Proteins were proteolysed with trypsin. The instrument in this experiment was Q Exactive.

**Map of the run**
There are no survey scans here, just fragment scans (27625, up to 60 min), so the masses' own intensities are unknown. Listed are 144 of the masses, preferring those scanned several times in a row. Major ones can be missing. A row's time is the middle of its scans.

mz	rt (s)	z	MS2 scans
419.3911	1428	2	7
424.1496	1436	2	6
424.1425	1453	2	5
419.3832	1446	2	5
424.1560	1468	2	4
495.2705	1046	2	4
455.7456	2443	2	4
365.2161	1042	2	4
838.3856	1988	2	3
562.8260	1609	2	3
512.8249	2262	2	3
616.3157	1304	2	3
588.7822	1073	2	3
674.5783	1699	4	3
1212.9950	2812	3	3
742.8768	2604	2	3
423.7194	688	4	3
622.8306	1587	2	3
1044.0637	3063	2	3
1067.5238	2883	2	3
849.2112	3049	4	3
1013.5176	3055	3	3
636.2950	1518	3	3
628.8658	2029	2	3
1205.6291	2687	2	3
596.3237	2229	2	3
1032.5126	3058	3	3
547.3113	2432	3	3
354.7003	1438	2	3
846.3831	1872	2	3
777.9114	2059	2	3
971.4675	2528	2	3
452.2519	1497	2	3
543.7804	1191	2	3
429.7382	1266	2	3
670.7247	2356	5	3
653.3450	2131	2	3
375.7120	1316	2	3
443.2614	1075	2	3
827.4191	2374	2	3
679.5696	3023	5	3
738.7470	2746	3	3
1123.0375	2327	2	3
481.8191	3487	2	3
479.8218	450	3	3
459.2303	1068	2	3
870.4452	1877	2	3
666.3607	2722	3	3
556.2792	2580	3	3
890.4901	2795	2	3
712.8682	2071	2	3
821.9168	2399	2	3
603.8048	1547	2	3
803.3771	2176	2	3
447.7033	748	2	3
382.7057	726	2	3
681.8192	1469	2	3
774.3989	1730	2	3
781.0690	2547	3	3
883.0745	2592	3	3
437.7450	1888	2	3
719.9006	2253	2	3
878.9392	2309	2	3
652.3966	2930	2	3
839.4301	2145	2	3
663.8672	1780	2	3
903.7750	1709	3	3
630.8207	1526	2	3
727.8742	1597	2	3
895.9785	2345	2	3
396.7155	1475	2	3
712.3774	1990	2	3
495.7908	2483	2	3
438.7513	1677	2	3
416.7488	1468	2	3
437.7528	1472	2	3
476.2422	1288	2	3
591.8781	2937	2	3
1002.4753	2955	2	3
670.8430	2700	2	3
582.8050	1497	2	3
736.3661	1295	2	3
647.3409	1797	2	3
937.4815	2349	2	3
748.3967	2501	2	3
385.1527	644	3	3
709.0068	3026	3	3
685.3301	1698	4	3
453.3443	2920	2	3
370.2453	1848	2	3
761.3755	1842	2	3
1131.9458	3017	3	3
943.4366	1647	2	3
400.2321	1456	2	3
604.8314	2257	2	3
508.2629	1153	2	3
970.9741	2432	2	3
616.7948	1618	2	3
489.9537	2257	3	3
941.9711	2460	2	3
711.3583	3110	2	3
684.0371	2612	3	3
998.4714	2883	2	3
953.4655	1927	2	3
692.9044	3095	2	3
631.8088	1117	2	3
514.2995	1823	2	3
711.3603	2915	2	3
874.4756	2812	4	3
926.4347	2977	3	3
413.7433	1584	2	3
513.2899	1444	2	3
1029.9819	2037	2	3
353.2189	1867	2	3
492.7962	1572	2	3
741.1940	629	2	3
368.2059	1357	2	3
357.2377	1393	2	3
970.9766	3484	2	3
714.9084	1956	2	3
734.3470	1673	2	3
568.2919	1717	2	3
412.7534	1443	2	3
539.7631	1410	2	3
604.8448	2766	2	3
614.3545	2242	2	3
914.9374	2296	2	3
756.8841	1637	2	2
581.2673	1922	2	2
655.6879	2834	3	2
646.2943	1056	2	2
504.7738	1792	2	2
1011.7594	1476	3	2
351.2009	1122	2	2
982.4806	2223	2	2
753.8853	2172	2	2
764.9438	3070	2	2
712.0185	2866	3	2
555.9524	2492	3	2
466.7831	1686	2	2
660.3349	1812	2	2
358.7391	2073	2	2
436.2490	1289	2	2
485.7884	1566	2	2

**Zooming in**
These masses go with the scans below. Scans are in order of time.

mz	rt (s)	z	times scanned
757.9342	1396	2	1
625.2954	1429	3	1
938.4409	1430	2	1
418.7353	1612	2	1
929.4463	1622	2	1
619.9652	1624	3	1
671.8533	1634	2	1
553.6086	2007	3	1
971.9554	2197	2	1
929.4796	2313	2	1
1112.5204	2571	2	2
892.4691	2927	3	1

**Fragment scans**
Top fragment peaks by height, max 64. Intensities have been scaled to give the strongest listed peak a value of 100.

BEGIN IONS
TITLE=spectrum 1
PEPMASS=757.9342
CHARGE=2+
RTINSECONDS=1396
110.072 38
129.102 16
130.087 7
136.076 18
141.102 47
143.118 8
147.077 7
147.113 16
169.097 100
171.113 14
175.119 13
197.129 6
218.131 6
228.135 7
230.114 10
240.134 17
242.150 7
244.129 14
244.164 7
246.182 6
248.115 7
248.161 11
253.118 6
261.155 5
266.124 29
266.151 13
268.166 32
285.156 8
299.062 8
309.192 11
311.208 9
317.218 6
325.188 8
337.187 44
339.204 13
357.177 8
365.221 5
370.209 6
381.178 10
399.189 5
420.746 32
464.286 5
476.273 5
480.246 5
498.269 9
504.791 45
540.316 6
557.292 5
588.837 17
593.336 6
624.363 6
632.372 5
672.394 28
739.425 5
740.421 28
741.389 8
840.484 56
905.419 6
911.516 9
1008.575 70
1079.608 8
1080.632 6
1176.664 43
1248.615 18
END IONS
Peak assignments: y1 = 147.113, y2 = 248.161, y4 = 476.273, y6 = 672.394, y8 = 840.484, y8++ = 420.746, y9 = 911.516, y10 = 1008.575, y10++ = 504.791, y11 = 1079.608, y12 = 1176.664, y12++ = 588.837, b2 = 171.113, b3 = 268.166, b4 = 339.204, y1-H2O = 129.102, y1-NH3 = 130.087, a2 = 143.118, a4 = 311.208, internal AP-CO = 141.102, internal AP = 169.097, internal PV = 197.129, internal APA = 240.134, internal PAP = 266.151, internal APAP = 337.187, internal PAPV = 365.221, internal PAPVV = 464.286
Best hit: VAPAPAPAPAPVVETK
Confidence: very high, 99%

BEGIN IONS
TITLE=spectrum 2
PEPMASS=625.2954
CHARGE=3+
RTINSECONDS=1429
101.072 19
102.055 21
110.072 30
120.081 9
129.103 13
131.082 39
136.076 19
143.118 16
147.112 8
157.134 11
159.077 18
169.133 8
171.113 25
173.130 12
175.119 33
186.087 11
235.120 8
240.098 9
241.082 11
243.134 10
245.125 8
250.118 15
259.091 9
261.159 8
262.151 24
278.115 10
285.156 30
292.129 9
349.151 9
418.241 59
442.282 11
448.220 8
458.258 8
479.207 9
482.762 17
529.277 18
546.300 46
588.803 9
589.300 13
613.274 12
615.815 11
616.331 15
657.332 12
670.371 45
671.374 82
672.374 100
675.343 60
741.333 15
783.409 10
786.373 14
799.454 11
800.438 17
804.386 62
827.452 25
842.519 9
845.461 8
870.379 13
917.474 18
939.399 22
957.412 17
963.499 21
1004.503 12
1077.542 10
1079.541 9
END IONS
Peak assignments: y1 = 175.119, y2 = 262.151, y4 = 418.241, y5 = 546.300, y6 = 675.343, y7 = 804.386, y8 = 917.474, y9 = 1004.503, b2 = 159.077, b6 = 613.274, b7 = 741.333, b8 = 870.379, b9 = 957.412, b9++ = 479.207, y2-NH3 = 245.125, y5-NH3 = 529.277, y6-H2O = 657.332, y7-H2O = 786.373, b9-H2O = 939.399, a2 = 131.082, internal QG = 186.087, internal EE-H2O = 241.082, internal LE = 243.134, internal EE = 259.091, internal QGV = 285.156, Q immonium = 101.072, E immonium = 102.055, H immonium = 110.072
Best hit: SAGM(ox)HLQESLEEQGVSR
Confidence: very high, 99%

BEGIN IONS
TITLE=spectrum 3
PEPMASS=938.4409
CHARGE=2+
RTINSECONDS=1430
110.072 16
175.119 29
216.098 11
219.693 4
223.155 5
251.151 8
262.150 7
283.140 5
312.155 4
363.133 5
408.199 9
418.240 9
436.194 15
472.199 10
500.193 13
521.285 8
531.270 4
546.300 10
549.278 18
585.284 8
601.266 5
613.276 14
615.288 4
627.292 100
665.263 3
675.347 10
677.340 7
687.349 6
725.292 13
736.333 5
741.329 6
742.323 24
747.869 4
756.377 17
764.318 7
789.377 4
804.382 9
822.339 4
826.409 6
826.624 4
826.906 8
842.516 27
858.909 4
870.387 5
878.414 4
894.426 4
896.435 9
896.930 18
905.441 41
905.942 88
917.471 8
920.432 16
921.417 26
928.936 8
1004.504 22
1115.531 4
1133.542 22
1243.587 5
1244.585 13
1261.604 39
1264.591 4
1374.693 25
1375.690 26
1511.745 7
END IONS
Peak assignments: y1 = 175.119, y2 = 262.150, y4 = 418.240, y5 = 546.300, y6 = 675.347, y7 = 804.382, y8 = 917.471, y9 = 1004.504, y10 = 1133.542, y11 = 1261.604, y12 = 1374.693, y13 = 1511.745, y13++ = 756.377, b3 = 216.098, b4 = 363.133, b5 = 500.193, b6 = 613.276, b7 = 741.329, b8 = 870.387, y10-H2O = 1115.531, y11-H2O = 1243.587, y11-NH3 = 1244.585, y13-NH3++ = 747.869, b5-CH4SO = 436.194, b6-CH4SO = 549.278, b7-CH4SO = 677.340, a5 = 472.199, a6 = 585.284, p-CH4SO++ = 905.441, p-NH3++ = 928.936, H immonium = 110.072, p-CH4SO++ 13C = 905.942, y12 13C = 1375.690
Best hit: SAGM(ox)HLQESLEEQGVSR via the M+2 peak
Confidence: very high, 99%

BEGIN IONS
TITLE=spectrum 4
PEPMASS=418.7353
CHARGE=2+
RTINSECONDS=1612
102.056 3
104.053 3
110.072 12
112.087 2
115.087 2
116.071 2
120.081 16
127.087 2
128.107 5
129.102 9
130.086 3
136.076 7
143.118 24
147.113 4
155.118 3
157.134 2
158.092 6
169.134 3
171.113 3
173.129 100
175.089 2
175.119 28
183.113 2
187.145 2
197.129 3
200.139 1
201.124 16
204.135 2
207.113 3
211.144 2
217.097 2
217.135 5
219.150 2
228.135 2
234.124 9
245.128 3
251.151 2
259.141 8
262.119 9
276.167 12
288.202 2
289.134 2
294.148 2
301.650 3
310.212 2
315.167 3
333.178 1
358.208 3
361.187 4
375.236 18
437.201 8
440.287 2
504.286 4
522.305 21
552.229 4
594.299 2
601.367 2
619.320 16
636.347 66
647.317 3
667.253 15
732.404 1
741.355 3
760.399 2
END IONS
Peak assignments: y1 = 175.119, y3 = 375.236, y4 = 522.305, y5 = 636.347, b2 = 201.124, b3 = 315.167, y1-NH3 = 158.092, y2-NH3 = 245.128, y3-NH3 = 358.208, y5-NH3 = 619.320, y6-NH3 = 732.404, b2-H2O = 183.113, a2 = 173.129, internal LN-CO = 200.139, internal LN = 228.135, internal NF-CO = 234.124, internal NF = 262.119, R-NH3 immonium = 112.087, F immonium = 120.081
Best hit: SLNFISR
Confidence: high, 90%

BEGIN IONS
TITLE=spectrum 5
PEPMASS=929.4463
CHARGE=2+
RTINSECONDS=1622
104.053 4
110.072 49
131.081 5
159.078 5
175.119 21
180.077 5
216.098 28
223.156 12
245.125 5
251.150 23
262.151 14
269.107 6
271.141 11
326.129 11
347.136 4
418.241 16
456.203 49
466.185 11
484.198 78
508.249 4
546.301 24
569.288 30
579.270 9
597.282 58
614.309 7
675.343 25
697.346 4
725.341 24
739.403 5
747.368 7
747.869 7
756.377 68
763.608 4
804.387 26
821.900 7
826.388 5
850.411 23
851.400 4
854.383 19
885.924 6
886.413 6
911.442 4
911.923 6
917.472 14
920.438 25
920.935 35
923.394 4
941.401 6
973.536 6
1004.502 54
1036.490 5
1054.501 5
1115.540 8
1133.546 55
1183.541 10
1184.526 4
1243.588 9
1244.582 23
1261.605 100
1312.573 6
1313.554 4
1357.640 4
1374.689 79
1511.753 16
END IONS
Relative to scan 2, the neutral mass is about 15.99 Da lighter. The peaks in common include scan 2's y1, y2, y4, y5, y6, y7, y8 and y9. Moved by the same mass: scan 2's b6 to 597.282, b7 to 725.341, b8 to 854.383.
Peak assignments: y1 = 175.119, y2 = 262.151, y4 = 418.241, y5 = 546.301, y6 = 675.343, y7 = 804.387, y8 = 917.472, y9 = 1004.502, y10 = 1133.546, y11 = 1261.605, y12 = 1374.689, y13 = 1511.753, y13++ = 756.377, y14++ = 821.900, y15++ = 850.411, y16++ = 885.924, b2 = 159.078, b3 = 216.098, b4 = 347.136, b5 = 484.198, b6 = 597.282, b7 = 725.341, b8 = 854.383, b10 = 1054.501, b11 = 1183.541, y2-NH3 = 245.125, y10-H2O = 1115.540, y11-H2O = 1243.588, y11-NH3 = 1244.582, y13-H2O++ = 747.368, y13-NH3++ = 747.869, b5-H2O = 466.185, b6-H2O = 579.270, b10-H2O = 1036.490, a2 = 131.081, a5 = 456.203, a6 = 569.288, a7 = 697.346, a8 = 826.388, p-H2O++ = 920.438, p-NH3++ = 920.935, internal HL-CO = 223.156, internal HL = 251.150, internal MH = 269.107, internal GMH = 326.129, internal HLQE = 508.249, M immonium = 104.053, H immonium = 110.072
Best hit: SAGMHLQESLEEQGVSR
Confidence: very high, 99%

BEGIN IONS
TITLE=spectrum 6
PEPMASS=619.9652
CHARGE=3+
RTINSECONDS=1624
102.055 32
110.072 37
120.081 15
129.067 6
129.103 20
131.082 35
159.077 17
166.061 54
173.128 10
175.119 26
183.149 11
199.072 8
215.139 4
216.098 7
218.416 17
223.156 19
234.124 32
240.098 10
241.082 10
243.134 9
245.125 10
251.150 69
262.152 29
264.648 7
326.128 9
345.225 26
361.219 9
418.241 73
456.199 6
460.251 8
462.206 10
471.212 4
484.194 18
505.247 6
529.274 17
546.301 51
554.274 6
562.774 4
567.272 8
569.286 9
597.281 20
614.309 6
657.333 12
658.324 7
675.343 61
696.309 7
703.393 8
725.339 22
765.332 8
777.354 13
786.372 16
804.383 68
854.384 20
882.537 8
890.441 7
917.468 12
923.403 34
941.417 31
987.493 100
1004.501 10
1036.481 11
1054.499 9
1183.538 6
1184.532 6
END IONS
Same neutral mass as scan 5, at another charge and at about the same time. Recurring here: scan 5's y1, y2, y4, y5, y6, y7, y8 and y9.
Peak assignments: y1 = 175.119, y2 = 262.152, y3 = 361.219, y4 = 418.241, y5 = 546.301, y6 = 675.343, y7 = 804.383, y8 = 917.468, y9 = 1004.501, y10++ = 567.272, b2 = 159.077, b3 = 216.098, b5 = 484.194, b6 = 597.281, b7 = 725.339, b8 = 854.384, b9 = 941.417, b9++ = 471.212, b10 = 1054.499, b11 = 1183.538, y2-NH3 = 245.125, y5-NH3 = 529.274, y5-H2O++ = 264.648, y6-H2O = 657.333, y7-H2O = 786.372, b9-H2O = 923.403, b9-H2O++ = 462.206, b10-H2O = 1036.481, a2 = 131.082, a6 = 569.286, internal AG = 129.067, internal LE-CO = 215.139, internal HL-CO = 223.156, internal LE = 243.134, internal HL = 251.150, internal GMH = 326.128, E immonium = 102.055, H immonium = 110.072, b11 13C = 1184.532
Best hit: SAGMHLQESLEEQGVSR
Confidence: very high, 99%

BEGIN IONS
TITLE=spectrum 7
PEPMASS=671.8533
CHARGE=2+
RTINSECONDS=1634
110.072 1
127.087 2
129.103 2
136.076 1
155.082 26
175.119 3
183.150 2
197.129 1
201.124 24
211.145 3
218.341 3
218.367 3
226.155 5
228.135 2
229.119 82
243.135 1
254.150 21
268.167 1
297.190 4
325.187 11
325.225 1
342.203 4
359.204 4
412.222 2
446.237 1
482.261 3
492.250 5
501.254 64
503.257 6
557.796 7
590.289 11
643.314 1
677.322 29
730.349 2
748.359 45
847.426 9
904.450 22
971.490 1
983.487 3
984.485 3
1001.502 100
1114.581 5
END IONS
Peak assignments: y1 = 175.119, y3 = 359.204, y4 = 446.237, y5 = 503.257, y6 = 590.289, y7 = 677.322, y8 = 748.359, y9 = 847.426, y10 = 904.450, y11 = 1001.502, y11++ = 501.254, y12 = 1114.581, y12++ = 557.796, b2 = 229.119, b3 = 342.203, y8-H2O = 730.349, y11-H2O = 983.487, y11-H2O++ = 492.250, a2 = 201.124, internal PG-CO = 127.087, internal PG = 155.082, internal IP-CO = 183.150, internal IP = 211.145, internal GVA = 228.135, internal EI = 243.135, internal PGV = 254.150, internal IPG = 268.167, internal PGVA = 325.187, internal PGVAS = 412.222, y11-H2O 13C = 984.485
Best hit: VEIPGVASSGSPSR
Confidence: very high, 99%

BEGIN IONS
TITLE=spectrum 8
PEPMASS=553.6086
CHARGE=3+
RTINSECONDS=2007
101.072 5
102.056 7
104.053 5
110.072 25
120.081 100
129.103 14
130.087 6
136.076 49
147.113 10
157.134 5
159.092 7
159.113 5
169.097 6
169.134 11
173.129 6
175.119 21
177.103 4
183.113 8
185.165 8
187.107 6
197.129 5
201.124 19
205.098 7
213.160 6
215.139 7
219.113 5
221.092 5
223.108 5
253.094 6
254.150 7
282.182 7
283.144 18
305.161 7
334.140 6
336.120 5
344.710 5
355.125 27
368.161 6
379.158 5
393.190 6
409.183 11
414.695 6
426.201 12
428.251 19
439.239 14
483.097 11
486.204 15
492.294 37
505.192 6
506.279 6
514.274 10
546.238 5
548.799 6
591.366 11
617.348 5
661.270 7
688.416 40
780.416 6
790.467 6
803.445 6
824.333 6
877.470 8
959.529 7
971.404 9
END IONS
Peak assignments: y1 = 175.119, y4 = 492.294, y5 = 591.366, y6 = 688.416, y6++ = 344.710, y7 = 803.445, y9 = 959.529, y10++ = 548.799, b6++ = 379.158, b8 = 971.404, b8++ = 486.204, y2-NH3 = 305.161, a2 = 283.144, internal PV-CO = 169.134, internal PV = 197.129, internal DH = 253.094, internal PVG = 254.150, internal HGVD = 409.183, H immonium = 110.072, F immonium = 120.081, Y immonium = 136.076
Best hit: FYDHHGVDPVGIFR
Confidence: very high, 99%

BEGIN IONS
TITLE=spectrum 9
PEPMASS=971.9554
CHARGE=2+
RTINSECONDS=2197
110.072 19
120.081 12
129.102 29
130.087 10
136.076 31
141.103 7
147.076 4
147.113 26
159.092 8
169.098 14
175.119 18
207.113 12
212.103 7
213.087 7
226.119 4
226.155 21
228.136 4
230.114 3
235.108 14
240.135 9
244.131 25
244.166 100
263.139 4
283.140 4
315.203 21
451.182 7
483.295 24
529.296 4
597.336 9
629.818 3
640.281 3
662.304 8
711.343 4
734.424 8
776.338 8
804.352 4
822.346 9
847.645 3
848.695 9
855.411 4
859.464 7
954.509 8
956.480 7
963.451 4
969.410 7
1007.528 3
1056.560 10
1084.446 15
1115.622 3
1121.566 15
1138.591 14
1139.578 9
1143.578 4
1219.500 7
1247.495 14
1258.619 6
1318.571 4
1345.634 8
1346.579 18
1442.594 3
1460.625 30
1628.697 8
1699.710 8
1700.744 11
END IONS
Peak assignments: y1 = 147.113, y2 = 244.166, y3 = 315.203, y5 = 483.295, y6 = 597.336, y8 = 859.464, y10 = 1121.566, y11 = 1258.619, y11++ = 629.818, y12 = 1345.634, b2 = 235.108, b4 = 451.182, b7 = 822.346, b8 = 969.410, b9 = 1084.446, b10 = 1247.495, b11 = 1346.579, b12 = 1460.625, b14 = 1628.697, b15 = 1699.710, y1-H2O = 129.102, y1-NH3 = 130.087, y2-H2O = 226.155, y9-H2O = 956.480, b12-H2O = 1442.594, a2 = 207.113, a10 = 1219.500, a11 = 1318.571, p-NH3++ = 963.451, internal PA-CO = 141.103, internal PA = 169.098, internal NP = 212.103, internal PAA = 240.135, internal YV = 263.139, internal NPA = 283.140, H immonium = 110.072, F immonium = 120.081, Y immonium = 136.076
Best hit: YATDFSHFDYVNPAAPK
Confidence: very high, 99%

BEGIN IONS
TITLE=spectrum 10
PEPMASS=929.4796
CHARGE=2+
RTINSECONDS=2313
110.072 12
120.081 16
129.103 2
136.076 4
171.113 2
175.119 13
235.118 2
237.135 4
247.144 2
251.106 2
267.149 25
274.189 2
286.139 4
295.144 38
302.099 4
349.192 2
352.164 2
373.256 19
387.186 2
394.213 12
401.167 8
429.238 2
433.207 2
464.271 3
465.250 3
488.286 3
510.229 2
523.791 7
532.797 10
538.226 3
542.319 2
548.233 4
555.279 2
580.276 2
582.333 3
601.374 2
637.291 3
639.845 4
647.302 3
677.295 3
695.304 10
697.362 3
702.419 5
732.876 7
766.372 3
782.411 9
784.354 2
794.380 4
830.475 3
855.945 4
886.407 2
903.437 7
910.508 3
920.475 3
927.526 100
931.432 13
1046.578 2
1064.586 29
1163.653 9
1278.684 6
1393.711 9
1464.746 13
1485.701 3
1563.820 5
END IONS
Peak assignments: y1 = 175.119, y2 = 274.189, y3 = 373.256, y4 = 488.286, y6 = 702.419, y7 = 830.475, y8 = 927.526, y8++ = 464.271, y9 = 1064.586, y9++ = 532.797, y10 = 1163.653, y10++ = 582.333, y11 = 1278.684, y11++ = 639.845, y12 = 1393.711, y12++ = 697.362, y13 = 1464.746, y13++ = 732.876, y14 = 1563.820, y14++ = 782.411, y15++ = 855.945, b2 = 295.144, b3 = 394.213, b4 = 465.250, b5 = 580.276, b6 = 695.304, b7 = 794.380, b8 = 931.432, b13 = 1485.701, y8-NH3 = 910.508, y9-H2O = 1046.578, y9-H2O++ = 523.791, b6-H2O = 677.295, a2 = 267.149, a8 = 903.437, p-H2O++ = 920.475, internal VA = 171.113, internal HP = 235.118, internal VH = 237.135, internal FV = 247.144, internal VAD = 286.139, internal ADD = 302.099, internal DVH = 352.164, internal VADD = 401.167, internal TLDV = 429.238, internal FVAD = 433.207, internal PQTLD = 555.279, H immonium = 110.072, F immonium = 120.081
Best hit: FFVADDVHPQTLDVVR
Confidence: very high, 99%

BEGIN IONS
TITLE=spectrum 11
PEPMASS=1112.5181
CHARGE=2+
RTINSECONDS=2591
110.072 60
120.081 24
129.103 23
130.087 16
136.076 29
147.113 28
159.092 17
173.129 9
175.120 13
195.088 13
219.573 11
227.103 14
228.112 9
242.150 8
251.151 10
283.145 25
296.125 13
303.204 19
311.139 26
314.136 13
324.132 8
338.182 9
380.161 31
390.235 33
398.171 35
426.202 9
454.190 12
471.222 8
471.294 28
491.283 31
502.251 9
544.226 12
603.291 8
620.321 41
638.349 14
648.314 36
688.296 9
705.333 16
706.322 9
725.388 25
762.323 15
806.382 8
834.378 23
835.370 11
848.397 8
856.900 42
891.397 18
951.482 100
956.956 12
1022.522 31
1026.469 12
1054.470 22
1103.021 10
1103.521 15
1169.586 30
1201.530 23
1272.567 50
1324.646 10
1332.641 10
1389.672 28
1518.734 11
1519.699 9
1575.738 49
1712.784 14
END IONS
Peak assignments: y1 = 147.113, y3 = 303.204, y4 = 390.235, y5 = 491.283, y6 = 638.349, y7 = 725.388, y9 = 951.482, y10 = 1022.522, y11 = 1169.586, y12 = 1332.641, y13 = 1389.672, y15 = 1575.738, y16 = 1712.784, y16++ = 856.900, y18++ = 956.956, b2 = 311.139, b3 = 398.171, b5 = 648.314, b6 = 705.333, b7 = 834.378, b8 = 891.397, b9 = 1054.470, b10 = 1201.530, b11 = 1272.567, y1-H2O = 129.103, y1-NH3 = 130.087, y16-NH3++ = 848.397, b3-H2O = 380.161, a2 = 283.145, a5 = 620.321, a7 = 806.382, a9 = 1026.469, p-H2O++ = 1103.021, p-NH3++ = 1103.521, internal HG = 195.088, internal PE = 227.103, internal LH = 251.151, internal PES-H2O = 296.125, internal PES = 314.136, internal HGE = 324.132, internal SLH = 338.182, H immonium = 110.072, F immonium = 120.081, Y immonium = 136.076
Best hit: YFSLHGEGYFAPESFTSGVK via the M+1 peak
Confidence: high, 90%

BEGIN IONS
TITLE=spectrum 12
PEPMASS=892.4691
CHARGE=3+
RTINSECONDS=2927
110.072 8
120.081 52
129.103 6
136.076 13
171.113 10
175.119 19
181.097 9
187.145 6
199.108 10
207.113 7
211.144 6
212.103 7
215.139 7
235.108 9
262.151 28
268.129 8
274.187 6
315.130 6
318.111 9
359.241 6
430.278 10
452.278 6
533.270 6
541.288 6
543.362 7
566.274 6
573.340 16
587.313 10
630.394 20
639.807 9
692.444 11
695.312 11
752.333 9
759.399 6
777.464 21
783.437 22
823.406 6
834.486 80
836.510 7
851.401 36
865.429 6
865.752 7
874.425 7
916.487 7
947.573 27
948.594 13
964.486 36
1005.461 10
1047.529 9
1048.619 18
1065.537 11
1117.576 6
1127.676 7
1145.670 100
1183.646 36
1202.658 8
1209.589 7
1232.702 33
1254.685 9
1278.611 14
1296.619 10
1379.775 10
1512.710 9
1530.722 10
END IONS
Peak assignments: y1 = 175.119, y3 = 359.241, y4 = 430.278, y5 = 543.362, y6 = 630.394, y7 = 777.464, y8 = 834.486, y9 = 947.573, y10 = 1048.619, y11 = 1145.670, y11++ = 573.340, y12 = 1232.702, y13 = 1379.775, b6 = 566.274, b7 = 695.312, b8 = 752.333, b9 = 851.401, b10 = 964.486, b11 = 1065.537, b11++ = 533.270, b13 = 1209.589, b14 = 1296.619, b16 = 1530.722, b11-H2O = 1047.529, b14-H2O = 1278.611, b14-H2O++ = 639.807, b16-H2O = 1512.710, a9 = 823.406, internal LG = 171.113, internal PT-H2O = 181.097, internal IT-CO = 187.145, internal PT = 199.108, internal SF-CO = 207.113, internal IT = 215.139, internal SF = 235.108, H immonium = 110.072, F immonium = 120.081
Best hit: AAGQTHEGVITSGSFSPTLGFSIALAR
Confidence: very high, 99%

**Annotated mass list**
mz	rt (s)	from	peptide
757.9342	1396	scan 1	VAPAPAPAPAPVVETK
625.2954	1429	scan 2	SAGM(ox)HLQESLEEQGVSR
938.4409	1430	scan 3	SAGM(ox)HLQESLEEQGVSR via the M+2 peak
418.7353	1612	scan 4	SLNFISR
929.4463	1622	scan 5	SAGMHLQESLEEQGVSR
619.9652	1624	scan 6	SAGMHLQESLEEQGVSR
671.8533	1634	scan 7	VEIPGVASSGSPSR
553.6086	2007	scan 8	FYDHHGVDPVGIFR
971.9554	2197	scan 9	YATDFSHFDYVNPAAPK
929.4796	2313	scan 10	FFVADDVHPQTLDVVR
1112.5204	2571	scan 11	YFSLHGEGYFAPESFTSGVK via the M+1 peak
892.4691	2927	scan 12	AAGQTHEGVITSGSFSPTLGFSIALAR